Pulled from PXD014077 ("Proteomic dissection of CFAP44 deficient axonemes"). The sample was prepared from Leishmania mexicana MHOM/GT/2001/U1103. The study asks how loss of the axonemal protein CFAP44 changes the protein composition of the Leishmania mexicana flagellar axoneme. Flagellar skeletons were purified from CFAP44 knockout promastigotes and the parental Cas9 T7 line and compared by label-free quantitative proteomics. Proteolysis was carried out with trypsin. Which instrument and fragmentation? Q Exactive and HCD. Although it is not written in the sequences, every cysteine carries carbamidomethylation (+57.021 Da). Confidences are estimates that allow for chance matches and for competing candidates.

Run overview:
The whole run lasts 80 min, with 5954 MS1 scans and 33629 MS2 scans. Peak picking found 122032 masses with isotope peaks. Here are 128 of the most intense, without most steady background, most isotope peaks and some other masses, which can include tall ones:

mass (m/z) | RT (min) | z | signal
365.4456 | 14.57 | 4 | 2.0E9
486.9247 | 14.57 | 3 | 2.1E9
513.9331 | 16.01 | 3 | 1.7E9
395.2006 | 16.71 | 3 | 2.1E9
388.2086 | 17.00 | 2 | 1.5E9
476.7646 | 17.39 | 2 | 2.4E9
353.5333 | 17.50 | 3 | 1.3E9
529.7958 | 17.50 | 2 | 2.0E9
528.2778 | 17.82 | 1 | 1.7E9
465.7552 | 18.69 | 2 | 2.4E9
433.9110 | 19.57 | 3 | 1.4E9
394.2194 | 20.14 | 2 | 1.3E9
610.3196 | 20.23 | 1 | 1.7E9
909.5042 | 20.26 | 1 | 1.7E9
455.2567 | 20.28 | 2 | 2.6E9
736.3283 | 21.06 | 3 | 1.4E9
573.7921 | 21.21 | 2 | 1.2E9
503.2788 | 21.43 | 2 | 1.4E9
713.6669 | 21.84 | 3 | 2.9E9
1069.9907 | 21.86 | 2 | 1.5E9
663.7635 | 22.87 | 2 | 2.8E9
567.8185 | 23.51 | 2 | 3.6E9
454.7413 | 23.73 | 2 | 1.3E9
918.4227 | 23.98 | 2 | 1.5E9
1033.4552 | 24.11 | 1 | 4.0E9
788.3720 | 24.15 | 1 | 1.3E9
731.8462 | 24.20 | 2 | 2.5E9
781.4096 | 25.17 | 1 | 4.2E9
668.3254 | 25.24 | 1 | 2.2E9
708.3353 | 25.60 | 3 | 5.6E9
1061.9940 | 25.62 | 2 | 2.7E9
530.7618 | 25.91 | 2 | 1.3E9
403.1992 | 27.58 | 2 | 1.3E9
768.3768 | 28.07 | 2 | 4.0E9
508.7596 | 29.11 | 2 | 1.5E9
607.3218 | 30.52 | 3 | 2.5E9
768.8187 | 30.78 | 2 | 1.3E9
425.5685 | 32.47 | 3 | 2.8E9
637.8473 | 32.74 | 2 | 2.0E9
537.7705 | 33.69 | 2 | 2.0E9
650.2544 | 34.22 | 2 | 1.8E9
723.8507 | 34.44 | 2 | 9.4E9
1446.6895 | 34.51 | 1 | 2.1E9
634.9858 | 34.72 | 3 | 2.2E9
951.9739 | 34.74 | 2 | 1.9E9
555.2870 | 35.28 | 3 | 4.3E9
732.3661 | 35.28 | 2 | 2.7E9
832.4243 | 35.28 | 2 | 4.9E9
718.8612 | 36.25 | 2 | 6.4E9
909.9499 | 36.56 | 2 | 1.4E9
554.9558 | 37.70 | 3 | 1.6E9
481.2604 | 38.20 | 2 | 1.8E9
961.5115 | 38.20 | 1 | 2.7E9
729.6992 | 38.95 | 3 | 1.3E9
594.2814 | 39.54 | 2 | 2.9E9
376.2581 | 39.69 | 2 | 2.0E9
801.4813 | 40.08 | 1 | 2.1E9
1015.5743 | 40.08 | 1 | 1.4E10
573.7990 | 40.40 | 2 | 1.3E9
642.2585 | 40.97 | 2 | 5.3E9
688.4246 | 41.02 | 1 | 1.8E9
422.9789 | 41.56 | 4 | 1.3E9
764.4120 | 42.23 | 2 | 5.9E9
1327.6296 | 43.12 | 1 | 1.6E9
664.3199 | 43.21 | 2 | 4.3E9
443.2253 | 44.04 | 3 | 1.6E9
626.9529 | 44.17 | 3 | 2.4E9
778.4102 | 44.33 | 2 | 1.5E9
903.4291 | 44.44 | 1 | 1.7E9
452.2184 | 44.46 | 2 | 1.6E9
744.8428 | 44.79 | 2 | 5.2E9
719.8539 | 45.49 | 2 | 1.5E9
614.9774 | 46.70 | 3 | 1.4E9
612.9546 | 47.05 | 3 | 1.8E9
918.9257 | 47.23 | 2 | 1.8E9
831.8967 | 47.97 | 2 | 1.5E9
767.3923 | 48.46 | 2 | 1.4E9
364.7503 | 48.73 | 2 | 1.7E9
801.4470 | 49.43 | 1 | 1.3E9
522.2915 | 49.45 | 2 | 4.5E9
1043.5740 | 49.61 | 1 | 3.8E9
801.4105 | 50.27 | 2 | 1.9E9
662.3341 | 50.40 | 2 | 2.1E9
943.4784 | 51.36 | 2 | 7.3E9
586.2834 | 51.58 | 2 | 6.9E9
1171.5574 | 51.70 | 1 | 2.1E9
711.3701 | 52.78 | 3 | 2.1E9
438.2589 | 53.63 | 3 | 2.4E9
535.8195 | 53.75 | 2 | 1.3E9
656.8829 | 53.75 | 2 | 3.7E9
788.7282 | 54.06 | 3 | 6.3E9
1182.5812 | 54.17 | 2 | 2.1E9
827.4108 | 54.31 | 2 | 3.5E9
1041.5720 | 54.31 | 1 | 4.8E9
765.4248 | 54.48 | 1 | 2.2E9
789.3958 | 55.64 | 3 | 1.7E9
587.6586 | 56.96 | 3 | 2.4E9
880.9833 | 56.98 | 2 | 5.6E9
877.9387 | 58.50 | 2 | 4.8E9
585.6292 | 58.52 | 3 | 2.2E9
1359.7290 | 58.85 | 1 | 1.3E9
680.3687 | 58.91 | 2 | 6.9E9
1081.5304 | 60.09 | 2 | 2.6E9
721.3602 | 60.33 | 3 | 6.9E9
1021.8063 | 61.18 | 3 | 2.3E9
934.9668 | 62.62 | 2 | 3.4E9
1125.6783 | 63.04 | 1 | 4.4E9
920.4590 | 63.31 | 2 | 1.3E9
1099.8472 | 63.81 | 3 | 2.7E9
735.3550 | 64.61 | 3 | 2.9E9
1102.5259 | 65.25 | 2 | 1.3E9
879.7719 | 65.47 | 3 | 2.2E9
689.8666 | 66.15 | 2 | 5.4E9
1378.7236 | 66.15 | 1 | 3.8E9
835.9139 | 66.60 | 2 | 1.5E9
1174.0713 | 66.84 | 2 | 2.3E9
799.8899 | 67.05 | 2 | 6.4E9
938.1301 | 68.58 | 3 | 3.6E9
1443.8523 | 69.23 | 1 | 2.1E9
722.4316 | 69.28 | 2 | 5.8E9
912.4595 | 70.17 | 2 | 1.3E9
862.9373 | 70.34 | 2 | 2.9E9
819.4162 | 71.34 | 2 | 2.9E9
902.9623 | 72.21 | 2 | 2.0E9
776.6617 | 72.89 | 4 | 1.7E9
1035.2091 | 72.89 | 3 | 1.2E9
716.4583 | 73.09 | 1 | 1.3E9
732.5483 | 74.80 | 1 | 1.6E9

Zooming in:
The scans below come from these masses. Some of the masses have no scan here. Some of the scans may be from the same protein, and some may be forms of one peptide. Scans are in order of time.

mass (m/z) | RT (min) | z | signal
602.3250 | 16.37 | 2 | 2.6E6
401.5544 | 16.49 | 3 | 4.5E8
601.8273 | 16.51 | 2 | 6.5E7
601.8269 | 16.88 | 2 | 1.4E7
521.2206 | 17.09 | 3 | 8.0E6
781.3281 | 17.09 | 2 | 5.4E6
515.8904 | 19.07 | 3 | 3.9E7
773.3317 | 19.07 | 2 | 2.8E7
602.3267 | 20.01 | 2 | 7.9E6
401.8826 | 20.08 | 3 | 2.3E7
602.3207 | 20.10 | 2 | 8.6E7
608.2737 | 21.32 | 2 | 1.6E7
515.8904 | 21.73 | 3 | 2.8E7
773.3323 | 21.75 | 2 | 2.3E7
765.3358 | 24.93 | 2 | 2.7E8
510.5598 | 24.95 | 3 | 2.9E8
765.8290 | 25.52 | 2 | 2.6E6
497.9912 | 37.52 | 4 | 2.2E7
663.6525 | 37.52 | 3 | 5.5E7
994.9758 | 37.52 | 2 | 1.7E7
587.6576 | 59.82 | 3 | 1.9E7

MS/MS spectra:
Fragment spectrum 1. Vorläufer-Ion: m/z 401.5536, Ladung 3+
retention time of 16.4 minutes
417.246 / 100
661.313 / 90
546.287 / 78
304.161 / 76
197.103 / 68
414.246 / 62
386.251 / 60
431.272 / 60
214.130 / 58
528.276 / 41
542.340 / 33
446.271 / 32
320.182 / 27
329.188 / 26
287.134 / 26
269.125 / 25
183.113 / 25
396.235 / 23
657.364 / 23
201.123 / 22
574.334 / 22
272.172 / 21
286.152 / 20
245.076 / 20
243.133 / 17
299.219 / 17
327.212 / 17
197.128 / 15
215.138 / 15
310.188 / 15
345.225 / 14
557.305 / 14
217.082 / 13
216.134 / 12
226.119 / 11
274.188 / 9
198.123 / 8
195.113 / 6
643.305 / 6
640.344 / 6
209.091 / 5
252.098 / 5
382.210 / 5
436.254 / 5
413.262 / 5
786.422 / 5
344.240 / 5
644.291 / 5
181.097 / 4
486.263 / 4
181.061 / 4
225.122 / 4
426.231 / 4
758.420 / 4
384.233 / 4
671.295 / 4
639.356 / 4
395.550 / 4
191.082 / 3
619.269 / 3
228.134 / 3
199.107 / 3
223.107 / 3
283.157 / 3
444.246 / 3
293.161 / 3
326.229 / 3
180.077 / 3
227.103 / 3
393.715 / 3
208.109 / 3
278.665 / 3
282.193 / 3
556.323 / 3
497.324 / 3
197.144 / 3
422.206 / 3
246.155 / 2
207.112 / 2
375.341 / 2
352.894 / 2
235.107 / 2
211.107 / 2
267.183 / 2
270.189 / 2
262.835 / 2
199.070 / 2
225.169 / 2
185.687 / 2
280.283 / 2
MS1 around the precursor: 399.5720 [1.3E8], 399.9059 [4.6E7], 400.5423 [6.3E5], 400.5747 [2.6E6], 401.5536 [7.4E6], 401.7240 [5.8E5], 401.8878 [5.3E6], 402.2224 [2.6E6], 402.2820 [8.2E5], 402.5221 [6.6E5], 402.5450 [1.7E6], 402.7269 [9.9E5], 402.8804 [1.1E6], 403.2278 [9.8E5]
ID: GRLSKDEIER (99%)
From: Heat shock 70 kDa protein (LMXM_28_2770, E9B099)
Fragment ions: 183.113 = internal LS-H2O, 197.103 = b2-NH3, 198.123 = internal SK-H2O, 201.123 = internal LS, 214.130 = b2, 215.138 = internal EI-CO, 216.134 = internal SK, 217.082 = internal DE-CO, 225.122 = internal EI-H2O, 243.133 = internal EI, 245.076 = internal DE, 286.152 = y2-H2O, 287.134 = y2-NH3, 299.219 = a3, 304.161 = y2, 310.188 = b3-NH3, 320.182 = b6-H2O++, 327.212 = b3, 329.188 = b6++, 386.251 = a4, 395.550 = parent-H2O+++, 396.235 = b4-H2O, 414.246 = b4, 417.246 = y3, 444.246 = internal LSKD, 486.263 = y8-H2O++, 528.276 = y4-H2O, 542.340 = b5, 546.287 = y4, 639.356 = b6-H2O, 640.344 = b6-NH3, 643.305 = y5-H2O, 644.291 = y5-NH3, 657.364 = b6, 661.313 = y5

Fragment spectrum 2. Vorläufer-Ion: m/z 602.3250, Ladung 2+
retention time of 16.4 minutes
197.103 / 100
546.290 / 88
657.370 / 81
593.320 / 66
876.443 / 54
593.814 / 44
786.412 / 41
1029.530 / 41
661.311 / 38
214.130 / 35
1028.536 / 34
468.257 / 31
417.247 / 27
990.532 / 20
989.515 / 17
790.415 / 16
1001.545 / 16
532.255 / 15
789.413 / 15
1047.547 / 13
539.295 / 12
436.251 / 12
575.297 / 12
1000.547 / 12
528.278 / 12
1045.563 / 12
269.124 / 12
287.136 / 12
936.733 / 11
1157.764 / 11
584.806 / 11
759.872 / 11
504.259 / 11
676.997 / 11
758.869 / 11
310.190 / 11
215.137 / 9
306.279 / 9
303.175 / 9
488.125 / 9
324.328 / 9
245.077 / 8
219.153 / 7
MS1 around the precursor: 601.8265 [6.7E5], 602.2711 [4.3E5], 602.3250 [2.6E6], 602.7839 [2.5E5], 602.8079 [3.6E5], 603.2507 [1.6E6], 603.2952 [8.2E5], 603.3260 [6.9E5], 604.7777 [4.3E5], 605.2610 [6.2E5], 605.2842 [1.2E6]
ID: GRLSKDEIER as its M+1 isotope (90%)
From: Heat shock 70 kDa protein (LMXM_28_2770, E9B099)
Fragment ions: 197.103 = b2-NH3, 214.130 = b2, 245.077 = internal DE, 287.136 = y2-NH3, 310.190 = b3-NH3, 417.247 = y3, 528.278 = y4-H2O, 546.290 = y4, 593.320 = parent-NH3++, 657.370 = b6, 661.311 = y5, 786.412 = b7, 789.413 = y6, 790.415 = y6 isotope, 876.443 = y7, 1000.547 = a9, 1001.545 = a9 isotope, 1028.536 = b9, 1029.530 = b9 isotope

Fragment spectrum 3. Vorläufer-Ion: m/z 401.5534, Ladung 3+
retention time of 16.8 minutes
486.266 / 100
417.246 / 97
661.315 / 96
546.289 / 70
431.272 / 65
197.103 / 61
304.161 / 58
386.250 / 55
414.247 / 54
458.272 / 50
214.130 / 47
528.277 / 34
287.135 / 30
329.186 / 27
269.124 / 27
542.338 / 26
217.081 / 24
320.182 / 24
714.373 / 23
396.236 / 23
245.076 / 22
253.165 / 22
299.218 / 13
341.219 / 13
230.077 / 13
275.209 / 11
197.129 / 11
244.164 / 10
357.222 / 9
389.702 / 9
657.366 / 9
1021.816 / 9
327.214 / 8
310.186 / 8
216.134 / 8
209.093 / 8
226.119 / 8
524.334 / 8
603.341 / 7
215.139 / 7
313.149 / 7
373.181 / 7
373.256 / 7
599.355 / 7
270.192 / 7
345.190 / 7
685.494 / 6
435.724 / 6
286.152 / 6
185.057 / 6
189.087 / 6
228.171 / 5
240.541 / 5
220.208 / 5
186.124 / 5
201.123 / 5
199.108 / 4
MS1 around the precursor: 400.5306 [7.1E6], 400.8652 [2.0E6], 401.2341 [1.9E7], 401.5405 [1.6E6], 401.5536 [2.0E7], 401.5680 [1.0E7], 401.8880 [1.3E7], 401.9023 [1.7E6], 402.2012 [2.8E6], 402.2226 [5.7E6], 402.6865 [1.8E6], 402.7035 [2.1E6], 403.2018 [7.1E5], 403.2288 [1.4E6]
Same precursor as scan 1 and at about the same time. The peaks in common include scan 1's b4, b5, b6, b6++, y2, y3, y4 and y5.
ID: GRLSKDEIER (99%)
From: Heat shock 70 kDa protein (LMXM_28_2770, E9B099)
Fragment ions: 197.103 = b2-NH3, 201.123 = internal LS, 214.130 = b2, 216.134 = internal SK, 217.081 = internal DE-CO, 245.076 = internal DE, 270.192 = internal RL, 286.152 = y2-H2O, 287.135 = y2-NH3, 299.218 = a3, 304.161 = y2, 310.186 = b3-NH3, 320.182 = b6-H2O++, 327.214 = b3, 329.186 = b6++, 357.222 = internal RLS, 386.250 = a4, 396.236 = b4-H2O, 414.247 = b4, 417.246 = y3, 486.266 = y8-H2O++, 524.334 = b5-H2O, 528.277 = y4-H2O, 542.338 = b5, 546.289 = y4, 657.366 = b6, 661.315 = y5

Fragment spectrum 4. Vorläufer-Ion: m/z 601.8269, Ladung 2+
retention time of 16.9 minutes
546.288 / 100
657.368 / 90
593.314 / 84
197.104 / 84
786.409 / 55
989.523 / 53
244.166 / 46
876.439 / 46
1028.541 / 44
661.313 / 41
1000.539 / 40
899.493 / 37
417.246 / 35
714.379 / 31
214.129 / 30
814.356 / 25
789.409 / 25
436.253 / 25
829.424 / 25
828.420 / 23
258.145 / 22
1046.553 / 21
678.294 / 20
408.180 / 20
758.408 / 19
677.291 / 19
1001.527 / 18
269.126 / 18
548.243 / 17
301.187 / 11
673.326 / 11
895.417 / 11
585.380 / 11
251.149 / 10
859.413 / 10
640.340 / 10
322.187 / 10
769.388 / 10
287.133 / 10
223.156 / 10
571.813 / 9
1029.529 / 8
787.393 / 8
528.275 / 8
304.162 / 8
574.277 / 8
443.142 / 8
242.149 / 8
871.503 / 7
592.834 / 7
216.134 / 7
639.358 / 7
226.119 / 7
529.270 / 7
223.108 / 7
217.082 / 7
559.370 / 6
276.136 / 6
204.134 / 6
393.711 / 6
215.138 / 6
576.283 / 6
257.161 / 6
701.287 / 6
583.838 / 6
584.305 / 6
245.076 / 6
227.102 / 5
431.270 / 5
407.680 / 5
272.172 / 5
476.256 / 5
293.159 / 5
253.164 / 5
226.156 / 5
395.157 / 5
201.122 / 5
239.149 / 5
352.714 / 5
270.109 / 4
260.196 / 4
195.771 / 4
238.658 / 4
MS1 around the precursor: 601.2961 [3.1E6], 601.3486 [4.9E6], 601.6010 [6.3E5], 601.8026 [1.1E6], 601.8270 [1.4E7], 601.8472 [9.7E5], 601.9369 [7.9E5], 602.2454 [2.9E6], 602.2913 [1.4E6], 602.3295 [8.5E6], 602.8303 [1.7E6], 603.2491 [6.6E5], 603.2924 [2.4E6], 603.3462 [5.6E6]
Same neutral mass as scan 1, in a different charge state. Recurring here: that scan's b2, b6, y2, y3, y4 and y5.
ID: GRLSKDEIER (99%)
From: Heat shock 70 kDa protein (LMXM_28_2770, E9B099)
Fragment ions: 197.104 = b2-NH3, 201.122 = internal LS, 214.129 = b2, 216.134 = internal SK, 217.082 = internal DE-CO, 245.076 = internal DE, 287.133 = y2-NH3, 304.162 = y2, 393.711 = b7++, 417.246 = y3, 528.275 = y4-H2O, 546.288 = y4, 593.314 = parent-NH3++, 639.358 = b6-H2O, 640.340 = b6-NH3, 657.368 = b6, 661.313 = y5, 769.388 = b7-NH3, 786.409 = b7, 789.409 = y6, 859.413 = y7-NH3, 871.503 = a8, 876.439 = y7, 899.493 = b8, 989.523 = y8, 1000.539 = a9, 1028.541 = b9

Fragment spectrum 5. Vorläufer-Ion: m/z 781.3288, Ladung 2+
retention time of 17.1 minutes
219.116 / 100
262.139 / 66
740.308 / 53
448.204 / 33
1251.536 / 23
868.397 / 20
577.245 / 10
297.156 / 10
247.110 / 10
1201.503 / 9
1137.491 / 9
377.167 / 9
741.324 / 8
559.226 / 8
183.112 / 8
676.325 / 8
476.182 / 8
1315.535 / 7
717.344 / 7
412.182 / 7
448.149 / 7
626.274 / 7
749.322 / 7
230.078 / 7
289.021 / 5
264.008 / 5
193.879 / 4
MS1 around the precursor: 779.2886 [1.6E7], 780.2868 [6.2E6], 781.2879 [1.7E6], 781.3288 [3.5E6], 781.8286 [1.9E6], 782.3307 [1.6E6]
ID: M[Oxidation]VNDAM[Oxidation]KYEADDK (99%)
From: Heat shock 70 kDa protein (LMXM_28_2770, E9B099)
Fragment ions: 183.112 = b2-CH4SO, 219.116 = a2, 230.078 = internal ND, 247.110 = b2, 262.139 = y2, 297.156 = b3-CH4SO, 377.167 = y3, 412.182 = b4-CH4SO, 448.149 = internal NDAM[Oxidation], 448.204 = y4, 476.182 = b4, 577.245 = y5, 740.308 = y6, 868.397 = y7, 1201.503 = y10, 1315.535 = y11

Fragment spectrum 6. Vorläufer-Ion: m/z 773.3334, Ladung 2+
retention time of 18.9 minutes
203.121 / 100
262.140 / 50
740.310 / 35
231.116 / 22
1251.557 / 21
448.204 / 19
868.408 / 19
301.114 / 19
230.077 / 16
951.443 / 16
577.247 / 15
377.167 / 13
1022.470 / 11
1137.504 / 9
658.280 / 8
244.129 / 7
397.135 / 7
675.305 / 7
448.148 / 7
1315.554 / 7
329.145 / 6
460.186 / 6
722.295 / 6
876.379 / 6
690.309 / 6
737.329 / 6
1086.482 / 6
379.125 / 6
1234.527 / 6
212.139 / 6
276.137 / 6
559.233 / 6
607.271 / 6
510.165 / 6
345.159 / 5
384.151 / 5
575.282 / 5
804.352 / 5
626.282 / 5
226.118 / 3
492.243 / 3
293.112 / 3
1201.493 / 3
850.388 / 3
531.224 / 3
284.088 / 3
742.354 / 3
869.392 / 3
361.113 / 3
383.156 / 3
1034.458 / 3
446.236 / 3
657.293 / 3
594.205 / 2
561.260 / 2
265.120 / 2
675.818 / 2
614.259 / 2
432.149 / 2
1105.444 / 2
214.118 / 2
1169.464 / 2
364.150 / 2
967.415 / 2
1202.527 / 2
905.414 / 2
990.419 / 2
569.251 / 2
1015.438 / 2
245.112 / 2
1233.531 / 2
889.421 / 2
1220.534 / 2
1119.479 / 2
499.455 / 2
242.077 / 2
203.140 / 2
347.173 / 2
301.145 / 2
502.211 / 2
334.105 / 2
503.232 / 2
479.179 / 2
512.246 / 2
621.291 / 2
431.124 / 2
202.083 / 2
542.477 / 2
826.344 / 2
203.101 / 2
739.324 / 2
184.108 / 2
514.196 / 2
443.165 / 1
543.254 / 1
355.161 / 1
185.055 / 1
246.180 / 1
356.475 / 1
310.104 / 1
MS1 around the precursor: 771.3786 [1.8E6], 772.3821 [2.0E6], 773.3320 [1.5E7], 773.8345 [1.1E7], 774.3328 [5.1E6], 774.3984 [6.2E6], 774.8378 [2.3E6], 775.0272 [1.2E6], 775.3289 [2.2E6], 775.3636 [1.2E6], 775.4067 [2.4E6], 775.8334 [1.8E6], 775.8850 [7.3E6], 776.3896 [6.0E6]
Against scan 5, the neutral mass is about 15.99 Da lighter. Recurring here: scan 5's y2, y3, y4, y5, y6, y7 and y11. Moved by the same mass: that scan's b2 to 231.116, b4 to 460.186.
ID: MVNDAM[Oxidation]KYEADDK (99%)
From: Heat shock 70 kDa protein (LMXM_28_2770, E9B099)
Fragment ions: 202.083 = internal ND-CO, 203.121 = a2, 214.118 = internal VN, 230.077 = internal ND, 231.116 = b2, 244.129 = y2-H2O, 245.112 = y2-NH3, 262.140 = y2, 265.120 = internal YE-CO, 276.137 = internal M[Oxidation]K, 293.112 = internal YE, 301.114 = internal NDA, 329.145 = internal VND, 334.105 = internal DAM[Oxidation], 345.159 = b3, 347.173 = internal AM[Oxidation]K, 364.150 = internal YEA, 377.167 = y3, 448.148 = internal NDAM[Oxidation], 448.204 = y4, 460.186 = b4, 479.179 = internal YEAD, 492.243 = internal KYEA, 503.232 = a5, 514.196 = b5-NH3, 531.224 = b5, 559.233 = y5-H2O, 577.247 = y5, 614.259 = b6-CH4SO, 626.282 = y11-CH4SO++, 658.280 = y11++, 722.295 = y6-H2O, 740.310 = y6, 742.354 = b7-CH4SO, 850.388 = y7-H2O, 868.408 = y7, 905.414 = b8-CH4SO, 951.443 = y8-CH4SO, 1015.438 = y8, 1034.458 = b9-CH4SO, 1086.482 = y9, 1137.504 = y10-CH4SO, 1220.534 = b11-CH4SO, 1251.557 = y11-CH4SO, 1315.554 = y11

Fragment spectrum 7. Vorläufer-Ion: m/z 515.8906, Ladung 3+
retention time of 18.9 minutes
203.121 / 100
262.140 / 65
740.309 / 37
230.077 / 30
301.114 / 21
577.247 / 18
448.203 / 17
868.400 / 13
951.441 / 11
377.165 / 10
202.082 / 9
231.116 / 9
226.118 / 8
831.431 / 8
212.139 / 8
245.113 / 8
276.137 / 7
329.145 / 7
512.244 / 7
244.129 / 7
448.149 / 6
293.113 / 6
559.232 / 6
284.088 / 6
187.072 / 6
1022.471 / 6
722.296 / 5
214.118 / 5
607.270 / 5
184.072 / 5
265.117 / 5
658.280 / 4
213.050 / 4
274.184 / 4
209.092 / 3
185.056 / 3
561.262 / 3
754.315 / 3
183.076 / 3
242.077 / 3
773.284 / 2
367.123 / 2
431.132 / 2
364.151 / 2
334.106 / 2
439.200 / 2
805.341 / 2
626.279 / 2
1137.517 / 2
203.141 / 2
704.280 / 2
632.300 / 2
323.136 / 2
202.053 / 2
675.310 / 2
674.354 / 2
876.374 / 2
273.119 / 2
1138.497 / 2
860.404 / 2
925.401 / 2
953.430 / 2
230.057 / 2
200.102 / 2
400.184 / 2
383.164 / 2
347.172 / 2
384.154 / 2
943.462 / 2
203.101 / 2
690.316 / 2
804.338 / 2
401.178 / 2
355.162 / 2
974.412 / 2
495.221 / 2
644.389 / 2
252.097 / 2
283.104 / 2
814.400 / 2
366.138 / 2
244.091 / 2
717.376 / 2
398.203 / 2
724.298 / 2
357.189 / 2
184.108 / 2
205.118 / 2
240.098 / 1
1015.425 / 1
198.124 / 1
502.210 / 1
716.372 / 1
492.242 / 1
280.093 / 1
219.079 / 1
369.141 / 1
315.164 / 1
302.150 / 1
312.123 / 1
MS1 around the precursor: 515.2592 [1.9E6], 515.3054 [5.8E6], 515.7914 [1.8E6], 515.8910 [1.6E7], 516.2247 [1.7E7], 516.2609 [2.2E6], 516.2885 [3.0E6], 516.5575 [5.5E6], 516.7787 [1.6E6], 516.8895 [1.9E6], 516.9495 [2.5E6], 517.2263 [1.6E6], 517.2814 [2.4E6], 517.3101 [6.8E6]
Same neutral mass as scan 6, at another charge and at about the same time. Shared peaks include that scan's y2, y3, y4, y5, y6, y7, y8 and y11++.
ID: MVNDAM[Oxidation]KYEADDK (99%)
From: Heat shock 70 kDa protein (LMXM_28_2770, E9B099)
Fragment ions: 187.072 = internal DA, 202.082 = internal ND-CO, 203.121 = a2, 214.118 = internal VN, 219.079 = internal AM[Oxidation], 230.077 = internal ND, 231.116 = b2, 244.129 = y2-H2O, 245.113 = y2-NH3, 262.140 = y2, 265.117 = internal YE-CO, 276.137 = internal M[Oxidation]K, 293.113 = internal YE, 301.114 = internal NDA, 329.145 = internal VND, 334.106 = internal DAM[Oxidation], 347.172 = internal AM[Oxidation]K, 364.151 = internal YEA, 377.165 = y3, 400.184 = internal VNDA, 439.200 = internal M[Oxidation]KY, 448.149 = internal NDAM[Oxidation], 448.203 = y4, 492.242 = internal KYEA, 559.232 = y5-H2O, 577.247 = y5, 626.279 = y11-CH4SO++, 658.280 = y11++, 722.296 = y6-H2O, 740.309 = y6, 868.400 = y7, 951.441 = y8-CH4SO, 1015.425 = y8, 1022.471 = y9-CH4SO

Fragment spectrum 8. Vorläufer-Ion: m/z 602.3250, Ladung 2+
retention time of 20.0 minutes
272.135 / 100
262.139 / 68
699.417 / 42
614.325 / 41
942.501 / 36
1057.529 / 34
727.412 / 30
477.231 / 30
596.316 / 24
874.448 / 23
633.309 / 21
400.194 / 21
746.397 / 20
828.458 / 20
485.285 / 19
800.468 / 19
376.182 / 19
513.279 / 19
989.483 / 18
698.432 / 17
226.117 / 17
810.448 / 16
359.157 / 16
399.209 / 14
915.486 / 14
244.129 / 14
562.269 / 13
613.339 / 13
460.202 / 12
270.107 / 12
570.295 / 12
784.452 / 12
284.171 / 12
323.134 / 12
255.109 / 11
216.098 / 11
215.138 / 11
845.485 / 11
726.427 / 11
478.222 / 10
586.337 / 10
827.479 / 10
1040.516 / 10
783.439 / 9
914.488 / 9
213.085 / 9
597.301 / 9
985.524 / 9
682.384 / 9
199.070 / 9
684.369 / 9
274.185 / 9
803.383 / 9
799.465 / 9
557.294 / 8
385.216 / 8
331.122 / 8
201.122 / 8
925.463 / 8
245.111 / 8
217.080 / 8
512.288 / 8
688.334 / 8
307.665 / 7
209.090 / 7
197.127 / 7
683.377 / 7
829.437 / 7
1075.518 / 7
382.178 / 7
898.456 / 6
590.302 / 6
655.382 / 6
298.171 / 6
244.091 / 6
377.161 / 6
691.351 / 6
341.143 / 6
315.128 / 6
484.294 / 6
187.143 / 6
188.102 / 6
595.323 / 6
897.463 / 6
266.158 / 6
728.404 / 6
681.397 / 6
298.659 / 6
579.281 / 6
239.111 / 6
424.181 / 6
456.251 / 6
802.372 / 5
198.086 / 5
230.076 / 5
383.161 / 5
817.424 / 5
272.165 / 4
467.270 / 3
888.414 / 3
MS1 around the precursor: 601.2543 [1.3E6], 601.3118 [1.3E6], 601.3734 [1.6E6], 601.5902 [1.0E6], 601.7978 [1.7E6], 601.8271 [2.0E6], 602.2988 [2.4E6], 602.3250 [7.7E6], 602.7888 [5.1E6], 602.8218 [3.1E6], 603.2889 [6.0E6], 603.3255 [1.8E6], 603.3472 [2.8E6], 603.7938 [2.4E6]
ID: RN[Deamidated]QITITNDK (90%)
From: Heat shock 70 kDa protein (LMXM_28_2770, E9B099)
Fragment ions: 187.143 = internal IT-CO, 188.102 = internal TN-CO, 197.127 = internal IT-H2O, 198.086 = internal TN-H2O, 215.138 = internal IT, 216.098 = internal TN, 230.076 = internal ND, 244.091 = internal N[Deamidated]Q, 244.129 = y2-H2O, 245.111 = y2-NH3, 255.109 = b2-NH3, 262.139 = y2, 272.135 = b2, 298.659 = b5-H2O++, 307.665 = b5++, 331.122 = internal TND, 359.157 = y3-NH3, 376.182 = y3, 400.194 = b3, 460.202 = y4-NH3, 477.231 = y4, 485.285 = a4, 513.279 = b4, 596.316 = b5-H2O, 597.301 = b5-NH3, 614.325 = b5, 699.417 = a6, 727.412 = b6, 810.448 = b7-H2O, 828.458 = b7, 914.488 = y8-H2O, 915.486 = y8-NH3, 942.501 = b8, 1057.529 = b9

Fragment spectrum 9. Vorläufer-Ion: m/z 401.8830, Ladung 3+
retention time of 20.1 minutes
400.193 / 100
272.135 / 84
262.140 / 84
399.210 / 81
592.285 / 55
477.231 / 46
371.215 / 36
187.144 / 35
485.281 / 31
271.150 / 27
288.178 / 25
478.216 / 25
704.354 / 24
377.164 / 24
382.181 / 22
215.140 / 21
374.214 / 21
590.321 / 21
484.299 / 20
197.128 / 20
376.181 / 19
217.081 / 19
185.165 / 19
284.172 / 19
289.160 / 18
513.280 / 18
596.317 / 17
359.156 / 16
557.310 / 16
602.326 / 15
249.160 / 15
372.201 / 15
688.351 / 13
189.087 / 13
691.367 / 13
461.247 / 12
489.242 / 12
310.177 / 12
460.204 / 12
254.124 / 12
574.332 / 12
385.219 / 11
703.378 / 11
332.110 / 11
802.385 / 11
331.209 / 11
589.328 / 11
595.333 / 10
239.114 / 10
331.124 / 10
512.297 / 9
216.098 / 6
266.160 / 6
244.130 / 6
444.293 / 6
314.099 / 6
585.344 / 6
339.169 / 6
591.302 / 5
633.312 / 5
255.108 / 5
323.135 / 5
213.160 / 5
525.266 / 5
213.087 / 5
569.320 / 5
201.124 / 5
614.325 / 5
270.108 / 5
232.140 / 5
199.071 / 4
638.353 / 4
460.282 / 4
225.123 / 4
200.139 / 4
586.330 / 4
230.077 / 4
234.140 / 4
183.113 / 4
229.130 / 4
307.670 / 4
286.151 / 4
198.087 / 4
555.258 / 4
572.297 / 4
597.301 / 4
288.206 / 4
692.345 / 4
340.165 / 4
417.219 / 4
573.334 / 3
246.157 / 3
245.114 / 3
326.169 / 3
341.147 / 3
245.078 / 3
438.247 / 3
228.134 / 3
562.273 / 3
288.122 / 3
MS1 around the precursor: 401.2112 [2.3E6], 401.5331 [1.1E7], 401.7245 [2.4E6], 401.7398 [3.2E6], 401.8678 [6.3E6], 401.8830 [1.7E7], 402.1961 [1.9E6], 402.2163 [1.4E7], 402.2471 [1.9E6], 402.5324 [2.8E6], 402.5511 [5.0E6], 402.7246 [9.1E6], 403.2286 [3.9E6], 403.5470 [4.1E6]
The same neutral mass as scan 8, in a different charge state and at about the same time. The peaks in common include that scan's b2, b3, b4, b5, b5++, y2, y3 and y4.
ID: RN[Deamidated]QITITNDK (60%); or R[Deamidated]NQITITNDK (25%); or RNQ[Deamidated]ITITNDK (10%)
From: Heat shock 70 kDa protein (LMXM_28_2770, E9B099)
Fragment ions for the leading candidate: 244.130 = y2-H2O, 245.114 = y2-NH3, 254.124 = b2-H2O, 255.108 = b2-NH3, 262.140 = y2, 272.135 = b2, 307.670 = b5++, 331.124 = internal TND, 359.156 = y3-NH3, 372.201 = a3, 376.181 = y3, 382.181 = b3-H2O, 400.193 = b3, 460.204 = y4-NH3, 477.231 = y4, 485.281 = a4, 513.280 = b4, 572.297 = y5-H2O, 586.330 = a5, 590.321 = y5, 596.317 = b5-H2O, 597.301 = b5-NH3, 614.325 = b5, 691.367 = y6

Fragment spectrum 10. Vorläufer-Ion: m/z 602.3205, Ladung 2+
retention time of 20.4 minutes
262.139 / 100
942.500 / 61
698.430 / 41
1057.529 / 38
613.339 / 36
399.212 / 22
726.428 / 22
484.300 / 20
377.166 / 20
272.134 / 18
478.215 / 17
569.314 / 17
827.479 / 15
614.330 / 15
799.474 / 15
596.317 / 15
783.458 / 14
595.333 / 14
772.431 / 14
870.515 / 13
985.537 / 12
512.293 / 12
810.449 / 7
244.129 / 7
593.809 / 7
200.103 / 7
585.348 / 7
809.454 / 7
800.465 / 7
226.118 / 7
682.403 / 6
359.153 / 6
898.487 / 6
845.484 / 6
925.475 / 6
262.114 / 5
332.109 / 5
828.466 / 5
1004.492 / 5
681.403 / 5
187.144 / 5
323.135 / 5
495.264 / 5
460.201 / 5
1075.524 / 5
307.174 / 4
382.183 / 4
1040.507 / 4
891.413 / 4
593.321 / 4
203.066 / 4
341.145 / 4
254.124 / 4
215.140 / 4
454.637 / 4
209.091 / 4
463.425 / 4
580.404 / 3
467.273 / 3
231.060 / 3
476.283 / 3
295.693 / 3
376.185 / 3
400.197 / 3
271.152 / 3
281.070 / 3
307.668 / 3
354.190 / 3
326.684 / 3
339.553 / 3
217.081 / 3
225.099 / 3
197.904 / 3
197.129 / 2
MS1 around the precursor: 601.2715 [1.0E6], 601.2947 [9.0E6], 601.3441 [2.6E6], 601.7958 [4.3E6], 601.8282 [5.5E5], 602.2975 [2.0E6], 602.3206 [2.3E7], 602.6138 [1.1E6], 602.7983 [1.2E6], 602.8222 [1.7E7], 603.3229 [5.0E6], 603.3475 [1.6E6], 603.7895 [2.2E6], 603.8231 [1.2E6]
Same precursor as scan 8 and at about the same time. A modification may sit on another residue here, which would move the fragments between the two sites. The peaks in common include that scan's b8, b9 and y2.
ID: RNQITITN[Deamidated]DK (99%)
From: Heat shock 70 kDa protein (LMXM_28_2770, E9B099)
Fragment ions: 187.144 = internal IT-CO, 197.129 = internal IT-H2O, 203.066 = internal N[Deamidated]D-CO, 215.140 = internal IT, 217.081 = internal TN[Deamidated], 231.060 = internal N[Deamidated]D, 244.129 = y2-H2O, 254.124 = b2-NH3, 262.139 = y2, 271.152 = b2, 307.174 = b5++, 332.109 = internal TN[Deamidated]D, 359.153 = y3-H2O, 377.166 = y3, 382.183 = b3-NH3, 399.212 = b3, 460.201 = y4-H2O, 478.215 = y4, 484.300 = a4, 495.264 = b4-NH3, 512.293 = b4, 585.348 = a5, 593.321 = parent-H2O++, 593.809 = parent-NH3++, 595.333 = b5-H2O, 596.317 = b5-NH3, 613.339 = b5, 698.430 = a6, 726.428 = b6, 799.474 = a7, 809.454 = b7-H2O, 810.449 = b7-NH3, 827.479 = b7, 925.475 = b8-NH3, 942.500 = b8, 1040.507 = b9-NH3, 1057.529 = b9

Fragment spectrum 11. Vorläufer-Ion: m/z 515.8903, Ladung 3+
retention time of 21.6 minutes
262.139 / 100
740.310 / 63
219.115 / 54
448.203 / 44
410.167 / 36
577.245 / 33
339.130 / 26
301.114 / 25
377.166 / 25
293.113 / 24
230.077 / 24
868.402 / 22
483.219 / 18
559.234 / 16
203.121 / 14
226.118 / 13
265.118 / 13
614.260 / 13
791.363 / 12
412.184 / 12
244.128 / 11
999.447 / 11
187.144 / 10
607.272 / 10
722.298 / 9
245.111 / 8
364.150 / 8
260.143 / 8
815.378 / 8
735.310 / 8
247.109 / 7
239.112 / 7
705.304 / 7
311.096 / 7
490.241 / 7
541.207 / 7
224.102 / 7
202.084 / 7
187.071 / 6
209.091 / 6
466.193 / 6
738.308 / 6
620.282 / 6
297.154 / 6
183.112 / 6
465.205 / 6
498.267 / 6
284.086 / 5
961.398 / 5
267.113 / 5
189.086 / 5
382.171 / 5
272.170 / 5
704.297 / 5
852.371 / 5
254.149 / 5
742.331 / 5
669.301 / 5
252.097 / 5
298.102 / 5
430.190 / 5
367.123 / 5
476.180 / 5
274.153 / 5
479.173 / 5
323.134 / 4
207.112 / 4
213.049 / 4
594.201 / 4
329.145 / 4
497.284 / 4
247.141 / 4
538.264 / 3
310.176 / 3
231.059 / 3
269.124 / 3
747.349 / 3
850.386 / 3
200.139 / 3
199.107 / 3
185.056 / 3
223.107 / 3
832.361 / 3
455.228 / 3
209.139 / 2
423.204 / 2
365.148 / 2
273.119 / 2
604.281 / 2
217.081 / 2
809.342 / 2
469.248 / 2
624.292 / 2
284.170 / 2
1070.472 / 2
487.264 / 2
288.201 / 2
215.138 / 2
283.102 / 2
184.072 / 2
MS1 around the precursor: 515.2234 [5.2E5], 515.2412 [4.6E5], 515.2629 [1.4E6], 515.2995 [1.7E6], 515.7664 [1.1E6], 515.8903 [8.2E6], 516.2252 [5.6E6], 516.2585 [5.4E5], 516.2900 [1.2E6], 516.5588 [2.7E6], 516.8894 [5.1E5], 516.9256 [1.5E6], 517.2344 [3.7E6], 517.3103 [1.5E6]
Same precursor as scan 7, but 3 min later. A modification may sit on another residue here, which would move the fragments between the two sites. Shared peaks include that scan's y2, y3, y4, y5, y6 and y7.
ID: M[Oxidation]VNDAMKYEADDK (99%)
From: Heat shock 70 kDa protein (LMXM_28_2770, E9B099)
Fragment ions: 183.112 = b2-CH4SO, 187.071 = internal DA, 189.086 = y3++, 202.084 = internal ND-CO, 219.115 = a2, 230.077 = internal ND, 231.059 = internal DD, 244.128 = y2-H2O, 245.111 = y2-NH3, 247.109 = b2, 260.143 = internal MK, 262.139 = y2, 265.118 = internal YE-CO, 293.113 = internal YE, 297.154 = b3-CH4SO, 301.114 = internal NDA, 329.145 = internal VND, 364.150 = internal YEA, 377.166 = y3, 412.184 = b4-CH4SO, 423.204 = internal MKY, 430.190 = y4-H2O, 448.203 = y4, 476.180 = b4, 479.173 = internal YEAD, 483.219 = b5-CH4SO, 559.234 = y5-H2O, 577.245 = y5, 614.260 = b6-CH4SO, 722.298 = y6-H2O, 740.310 = y6, 850.386 = y7-H2O, 868.402 = y7, 999.447 = y8, 1070.472 = y9

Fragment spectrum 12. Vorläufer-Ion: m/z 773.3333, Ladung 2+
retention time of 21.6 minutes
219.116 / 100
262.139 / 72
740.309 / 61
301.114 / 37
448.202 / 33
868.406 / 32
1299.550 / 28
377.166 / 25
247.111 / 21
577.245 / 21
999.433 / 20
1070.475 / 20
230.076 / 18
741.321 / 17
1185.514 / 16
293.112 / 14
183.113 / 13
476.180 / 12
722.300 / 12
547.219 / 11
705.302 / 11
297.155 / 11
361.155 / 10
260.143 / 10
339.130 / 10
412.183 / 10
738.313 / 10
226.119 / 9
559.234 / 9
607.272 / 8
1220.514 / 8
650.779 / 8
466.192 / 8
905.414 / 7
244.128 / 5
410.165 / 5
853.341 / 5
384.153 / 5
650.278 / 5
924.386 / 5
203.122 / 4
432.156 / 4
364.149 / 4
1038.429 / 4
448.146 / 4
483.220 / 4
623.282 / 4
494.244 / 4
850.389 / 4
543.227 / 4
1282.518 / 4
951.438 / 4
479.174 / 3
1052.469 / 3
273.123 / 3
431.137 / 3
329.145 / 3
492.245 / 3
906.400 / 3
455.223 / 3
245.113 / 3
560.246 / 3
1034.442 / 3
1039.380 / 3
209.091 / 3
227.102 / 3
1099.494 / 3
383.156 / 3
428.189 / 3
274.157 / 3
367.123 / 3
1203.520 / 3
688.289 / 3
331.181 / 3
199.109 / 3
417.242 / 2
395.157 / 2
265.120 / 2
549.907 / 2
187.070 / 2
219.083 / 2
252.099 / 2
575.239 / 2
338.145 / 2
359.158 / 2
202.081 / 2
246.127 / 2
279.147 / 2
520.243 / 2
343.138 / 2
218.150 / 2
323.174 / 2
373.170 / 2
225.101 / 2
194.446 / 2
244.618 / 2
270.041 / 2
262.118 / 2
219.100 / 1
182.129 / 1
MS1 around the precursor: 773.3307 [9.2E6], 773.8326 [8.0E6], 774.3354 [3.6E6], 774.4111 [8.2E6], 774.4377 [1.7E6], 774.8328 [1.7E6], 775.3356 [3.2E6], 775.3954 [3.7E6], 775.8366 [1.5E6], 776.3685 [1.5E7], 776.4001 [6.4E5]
Same precursor as scan 6, but 3 min later. A modification may sit on another residue here, which would move the fragments between the two sites. Shared peaks include scan 6's y2, y3, y4, y5, y6 and y7.
ID: M[Oxidation]VNDAMKYEADDK (99%)
From: Heat shock 70 kDa protein (LMXM_28_2770, E9B099)
Fragment ions: 183.113 = b2-CH4SO, 187.070 = internal DA, 202.081 = internal ND-CO, 219.116 = a2, 230.076 = internal ND, 244.128 = y2-H2O, 245.113 = y2-NH3, 247.111 = b2, 260.143 = internal MK, 262.139 = y2, 265.120 = internal YE-CO, 293.112 = internal YE, 297.155 = b3-CH4SO, 301.114 = internal NDA, 329.145 = internal VND, 331.181 = internal AMK, 359.158 = y3-H2O, 361.155 = b3, 364.149 = internal YEA, 377.166 = y3, 412.183 = b4-CH4SO, 431.137 = internal EADD, 432.156 = internal NDAM, 448.202 = y4, 476.180 = b4, 479.174 = internal YEAD, 483.220 = b5-CH4SO, 492.245 = internal KYEA, 494.244 = internal AMKY, 547.219 = b5, 559.234 = y5-H2O, 577.245 = y5, 650.278 = y11++, 722.300 = y6-H2O, 740.309 = y6, 850.389 = y7-H2O, 868.406 = y7, 905.414 = b8-CH4SO, 1052.469 = y9-H2O, 1070.475 = y9, 1185.514 = y10, 1282.518 = y11-NH3, 1299.550 = y11

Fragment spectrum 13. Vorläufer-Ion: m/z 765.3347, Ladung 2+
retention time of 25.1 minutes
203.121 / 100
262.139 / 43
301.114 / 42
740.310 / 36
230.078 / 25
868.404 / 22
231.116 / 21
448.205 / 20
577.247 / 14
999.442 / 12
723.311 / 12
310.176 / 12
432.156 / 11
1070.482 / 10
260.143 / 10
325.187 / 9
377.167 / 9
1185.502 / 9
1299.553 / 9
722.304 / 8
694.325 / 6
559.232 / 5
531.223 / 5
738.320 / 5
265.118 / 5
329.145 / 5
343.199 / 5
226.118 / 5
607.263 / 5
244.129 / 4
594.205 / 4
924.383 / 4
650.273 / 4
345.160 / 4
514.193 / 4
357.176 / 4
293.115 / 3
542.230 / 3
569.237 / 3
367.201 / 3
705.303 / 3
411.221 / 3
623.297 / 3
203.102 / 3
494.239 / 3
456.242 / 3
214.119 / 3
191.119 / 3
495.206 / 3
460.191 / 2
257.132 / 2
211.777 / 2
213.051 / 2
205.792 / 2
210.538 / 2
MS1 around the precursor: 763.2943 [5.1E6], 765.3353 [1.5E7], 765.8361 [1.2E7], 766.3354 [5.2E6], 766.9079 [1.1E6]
Compared with scan 11, this peptide measures about 15.99 Da lighter. Shared peaks include that scan's y2, y3, y4, y5, y6, y7, y8 and y9. Moved by the same mass: scan 11's b2 to 231.116, b4 to 460.191.
ID: MVNDAMKYEADDK (99%)
From: Heat shock 70 kDa protein (LMXM_28_2770, E9B099)
Fragment ions: 203.121 = a2, 214.119 = internal VN, 230.078 = internal ND, 231.116 = b2, 244.129 = y2-H2O, 260.143 = internal MK, 262.139 = y2, 265.118 = internal YE-CO, 293.115 = internal YE, 301.114 = internal NDA, 329.145 = internal VND, 345.160 = b3, 377.167 = y3, 432.156 = internal NDAM, 448.205 = y4, 460.191 = b4, 514.193 = b5-NH3, 531.223 = b5, 559.232 = y5-H2O, 577.247 = y5, 722.304 = y6-H2O, 740.310 = y6, 868.404 = y7, 999.442 = y8, 1070.482 = y9, 1185.502 = y10, 1299.553 = y11

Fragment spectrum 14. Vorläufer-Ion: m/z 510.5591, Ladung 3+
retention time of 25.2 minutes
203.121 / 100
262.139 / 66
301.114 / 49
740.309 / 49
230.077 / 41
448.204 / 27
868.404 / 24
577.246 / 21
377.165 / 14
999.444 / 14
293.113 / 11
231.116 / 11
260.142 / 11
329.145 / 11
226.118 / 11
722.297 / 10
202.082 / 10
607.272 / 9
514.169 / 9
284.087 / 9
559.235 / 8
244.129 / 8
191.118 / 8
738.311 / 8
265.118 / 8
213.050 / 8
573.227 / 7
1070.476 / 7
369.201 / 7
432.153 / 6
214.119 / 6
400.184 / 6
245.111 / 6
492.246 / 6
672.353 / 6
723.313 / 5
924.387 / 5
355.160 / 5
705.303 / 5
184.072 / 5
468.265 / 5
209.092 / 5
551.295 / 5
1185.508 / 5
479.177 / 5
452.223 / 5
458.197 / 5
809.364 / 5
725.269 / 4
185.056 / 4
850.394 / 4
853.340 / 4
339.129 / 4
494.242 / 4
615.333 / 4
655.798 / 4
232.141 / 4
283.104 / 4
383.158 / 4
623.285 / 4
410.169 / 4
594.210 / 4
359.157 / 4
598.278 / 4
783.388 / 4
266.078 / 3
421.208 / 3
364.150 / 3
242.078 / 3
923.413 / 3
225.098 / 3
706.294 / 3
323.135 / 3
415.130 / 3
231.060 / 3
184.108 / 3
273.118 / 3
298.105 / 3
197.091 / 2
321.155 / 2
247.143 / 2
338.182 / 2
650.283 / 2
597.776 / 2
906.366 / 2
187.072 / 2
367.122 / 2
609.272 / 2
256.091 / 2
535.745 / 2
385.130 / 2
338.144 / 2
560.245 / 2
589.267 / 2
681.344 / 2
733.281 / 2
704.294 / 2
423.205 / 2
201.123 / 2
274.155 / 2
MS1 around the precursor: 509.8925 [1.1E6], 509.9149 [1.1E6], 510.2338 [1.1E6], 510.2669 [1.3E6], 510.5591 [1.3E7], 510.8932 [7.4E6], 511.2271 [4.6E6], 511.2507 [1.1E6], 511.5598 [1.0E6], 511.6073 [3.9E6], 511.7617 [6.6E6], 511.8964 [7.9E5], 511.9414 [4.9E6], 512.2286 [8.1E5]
Same neutral mass as scan 13, in a different charge state and at about the same time. The peaks in common include that scan's y3, y4, y5, y6, y7, y8, y9 and y10.
ID: MVNDAMKYEADDK (99%)
From: Heat shock 70 kDa protein (LMXM_28_2770, E9B099)
Fragment ions: 187.072 = internal DA, 202.082 = internal ND-CO, 203.121 = a2, 214.119 = internal VN, 230.077 = internal ND, 231.060 = internal DD, 231.116 = b2, 244.129 = y2-H2O, 245.111 = y2-NH3, 260.142 = internal MK, 262.139 = y2, 265.118 = internal YE-CO, 293.113 = internal YE, 301.114 = internal NDA, 329.145 = internal VND, 359.157 = y3-H2O, 364.150 = internal YEA, 377.165 = y3, 400.184 = internal VNDA, 421.208 = internal KYE, 423.205 = internal MKY, 432.153 = internal NDAM, 448.204 = y4, 479.177 = internal YEAD, 492.246 = internal KYEA, 494.242 = internal AMKY, 535.745 = y9++, 559.235 = y5-H2O, 577.246 = y5, 650.283 = y11++, 722.297 = y6-H2O, 740.309 = y6, 850.394 = y7-H2O, 868.404 = y7, 999.444 = y8, 1070.476 = y9, 1185.508 = y10

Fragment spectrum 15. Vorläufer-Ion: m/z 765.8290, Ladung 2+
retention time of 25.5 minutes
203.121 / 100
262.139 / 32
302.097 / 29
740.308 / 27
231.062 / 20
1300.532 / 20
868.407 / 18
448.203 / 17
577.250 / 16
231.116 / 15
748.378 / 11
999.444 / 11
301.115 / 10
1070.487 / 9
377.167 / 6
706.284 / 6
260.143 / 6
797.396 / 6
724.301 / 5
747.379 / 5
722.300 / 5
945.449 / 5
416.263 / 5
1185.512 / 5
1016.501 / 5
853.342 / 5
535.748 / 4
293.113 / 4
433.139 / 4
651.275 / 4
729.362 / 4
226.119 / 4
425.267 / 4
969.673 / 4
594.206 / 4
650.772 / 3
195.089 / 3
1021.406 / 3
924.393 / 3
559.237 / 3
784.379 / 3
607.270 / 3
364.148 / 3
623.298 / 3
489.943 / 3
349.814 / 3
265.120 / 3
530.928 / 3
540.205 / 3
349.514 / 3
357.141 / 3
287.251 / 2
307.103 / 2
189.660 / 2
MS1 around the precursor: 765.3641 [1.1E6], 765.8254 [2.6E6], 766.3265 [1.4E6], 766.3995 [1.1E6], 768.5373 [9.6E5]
Relative to scan 14, this peptide measures about 0.99 Da heavier. Recurring here: scan 14's y4, y5, y6, y7, y8, y9, y9++ and y10. Moved by the same mass, divided by the ion's charge: scan 14's y11++ to 650.772.
ID: MVN[Deamidated]DAMKYEADDK (90%)
From: Heat shock 70 kDa protein (LMXM_28_2770, E9B099)
Fragment ions: 203.121 = a2, 231.062 = internal N[Deamidated]D, 231.116 = b2, 260.143 = internal MK, 262.139 = y2, 265.120 = internal YE-CO, 293.113 = internal YE, 302.097 = internal N[Deamidated]DA, 364.148 = internal YEA, 377.167 = y3, 433.139 = internal N[Deamidated]DAM, 448.203 = y4, 535.748 = y9++, 559.237 = y5-H2O, 577.250 = y5, 650.772 = y11++, 651.275 = y11++ isotope, 722.300 = y6-H2O, 740.308 = y6, 868.407 = y7, 999.444 = y8, 1070.487 = y9, 1185.512 = y10, 1300.532 = y11

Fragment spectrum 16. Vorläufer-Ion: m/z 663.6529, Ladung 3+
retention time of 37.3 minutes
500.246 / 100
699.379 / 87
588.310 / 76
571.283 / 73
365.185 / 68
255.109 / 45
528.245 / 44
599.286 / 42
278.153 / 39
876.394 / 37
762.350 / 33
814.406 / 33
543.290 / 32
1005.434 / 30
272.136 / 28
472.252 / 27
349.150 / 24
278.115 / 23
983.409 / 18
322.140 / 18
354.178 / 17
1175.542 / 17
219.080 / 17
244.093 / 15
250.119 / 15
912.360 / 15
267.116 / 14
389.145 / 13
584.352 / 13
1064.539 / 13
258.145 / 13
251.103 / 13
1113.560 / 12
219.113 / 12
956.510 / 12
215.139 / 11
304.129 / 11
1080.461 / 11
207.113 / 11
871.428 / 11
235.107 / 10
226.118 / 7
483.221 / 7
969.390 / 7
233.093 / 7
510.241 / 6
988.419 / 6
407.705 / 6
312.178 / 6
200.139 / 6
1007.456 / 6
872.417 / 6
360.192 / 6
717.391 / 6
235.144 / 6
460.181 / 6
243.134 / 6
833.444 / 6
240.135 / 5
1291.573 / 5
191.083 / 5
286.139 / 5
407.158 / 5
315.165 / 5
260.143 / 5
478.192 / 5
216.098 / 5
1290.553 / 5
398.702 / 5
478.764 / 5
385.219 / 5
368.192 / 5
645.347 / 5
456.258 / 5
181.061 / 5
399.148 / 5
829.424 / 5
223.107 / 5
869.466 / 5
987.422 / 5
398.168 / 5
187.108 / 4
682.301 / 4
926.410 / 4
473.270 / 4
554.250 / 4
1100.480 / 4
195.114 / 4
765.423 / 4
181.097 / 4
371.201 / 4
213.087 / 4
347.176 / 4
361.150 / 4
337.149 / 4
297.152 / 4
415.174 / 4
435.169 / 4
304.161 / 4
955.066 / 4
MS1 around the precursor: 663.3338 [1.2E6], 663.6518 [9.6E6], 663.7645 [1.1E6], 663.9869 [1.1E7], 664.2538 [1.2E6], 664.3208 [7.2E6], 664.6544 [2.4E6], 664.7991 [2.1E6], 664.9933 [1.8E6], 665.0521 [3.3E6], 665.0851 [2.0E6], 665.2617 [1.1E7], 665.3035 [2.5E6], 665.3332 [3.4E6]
ID: DRVEAKN[Deamidated]GLENYAYSMK (99%)
From: Heat shock 70 kDa protein (LMXM_28_2770, E9B099)
Fragment ions: 191.083 = internal SM-CO, 200.139 = internal AK, 207.113 = internal YA-CO, 215.139 = internal LE-CO, 216.098 = internal EN-CO, 219.080 = internal SM, 223.107 = internal YS-CO, 233.093 = internal YS-H2O, 235.107 = internal YA, 243.134 = internal LE, 244.093 = internal EN, 250.119 = internal NY-CO, 251.103 = internal YS, 255.109 = b2-NH3, 260.143 = y2-H2O, 272.136 = b2, 278.115 = internal NY, 278.153 = y2, 286.139 = internal N[Deamidated]GL, 304.129 = internal AYS-H2O, 315.165 = internal AKN[Deamidated], 322.140 = internal AYS, 347.176 = y3-H2O, 349.150 = internal NYA, 354.178 = b3-NH3, 365.185 = y3, 371.201 = b3, 385.219 = internal RVE, 389.145 = internal ENY-H2O, 398.168 = internal YAY, 398.702 = b7-H2O++, 407.158 = internal ENY, 407.705 = b7++, 456.258 = internal RVEA, 472.252 = a4, 478.192 = internal ENYA, 483.221 = b4-NH3, 500.246 = b4, 510.241 = y4-H2O, 528.245 = y4, 543.290 = a5, 554.250 = b5-NH3, 571.283 = b5, 599.286 = y5, 699.379 = b6, 762.350 = y6, 814.406 = b7, 871.428 = b8, 876.394 = y7, 987.422 = y8-H2O, 988.419 = y8-NH3, 1005.434 = y8, 1113.560 = b10, 1175.542 = y10, 1290.553 = y11

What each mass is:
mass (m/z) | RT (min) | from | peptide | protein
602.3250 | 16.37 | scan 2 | GRLSKDEIER as its M+1 isotope | Heat shock 70 kDa protein (E9B099)
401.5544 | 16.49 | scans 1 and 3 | GRLSKDEIER | Heat shock 70 kDa protein (E9B099)
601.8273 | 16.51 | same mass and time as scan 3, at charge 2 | GRLSKDEIER | Heat shock 70 kDa protein (E9B099)
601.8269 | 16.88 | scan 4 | GRLSKDEIER | Heat shock 70 kDa protein (E9B099)
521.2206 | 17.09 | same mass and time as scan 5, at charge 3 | M[Oxidation]VNDAM[Oxidation]KYEADDK | Heat shock 70 kDa protein (E9B099)
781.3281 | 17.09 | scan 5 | M[Oxidation]VNDAM[Oxidation]KYEADDK | Heat shock 70 kDa protein (E9B099)
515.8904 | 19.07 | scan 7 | MVNDAM[Oxidation]KYEADDK | Heat shock 70 kDa protein (E9B099)
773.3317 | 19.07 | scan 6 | MVNDAM[Oxidation]KYEADDK | Heat shock 70 kDa protein (E9B099)
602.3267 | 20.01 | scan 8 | RN[Deamidated]QITITNDK | Heat shock 70 kDa protein (E9B099)
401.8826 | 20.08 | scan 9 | RN[Deamidated]QITITNDK (site uncertain) | Heat shock 70 kDa protein (E9B099)
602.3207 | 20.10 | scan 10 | RNQITITN[Deamidated]DK | Heat shock 70 kDa protein (E9B099)
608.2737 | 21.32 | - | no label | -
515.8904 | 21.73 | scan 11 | M[Oxidation]VNDAMKYEADDK | Heat shock 70 kDa protein (E9B099)
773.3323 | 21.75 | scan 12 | M[Oxidation]VNDAMKYEADDK | Heat shock 70 kDa protein (E9B099)
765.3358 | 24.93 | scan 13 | MVNDAMKYEADDK | Heat shock 70 kDa protein (E9B099)
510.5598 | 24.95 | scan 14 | MVNDAMKYEADDK | Heat shock 70 kDa protein (E9B099)
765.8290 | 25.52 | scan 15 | MVN[Deamidated]DAMKYEADDK | Heat shock 70 kDa protein (E9B099)
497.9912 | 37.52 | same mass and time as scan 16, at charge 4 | DRVEAKN[Deamidated]GLENYAYSMK | Heat shock 70 kDa protein (E9B099)
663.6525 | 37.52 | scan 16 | DRVEAKN[Deamidated]GLENYAYSMK | Heat shock 70 kDa protein (E9B099)
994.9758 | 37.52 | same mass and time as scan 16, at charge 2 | DRVEAKN[Deamidated]GLENYAYSMK | Heat shock 70 kDa protein (E9B099)
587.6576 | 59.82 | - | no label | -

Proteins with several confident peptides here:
- Scans 1, 2, 3, 4, 5, 6, 7, 8, 9, 10, 11, 12, 13, 14, 15 and 16: 4 peptides of Heat shock 70 kDa protein (LMXM_28_2770, E9B099). These scans cover residues 501-533 and 537-553 of its 654 residues.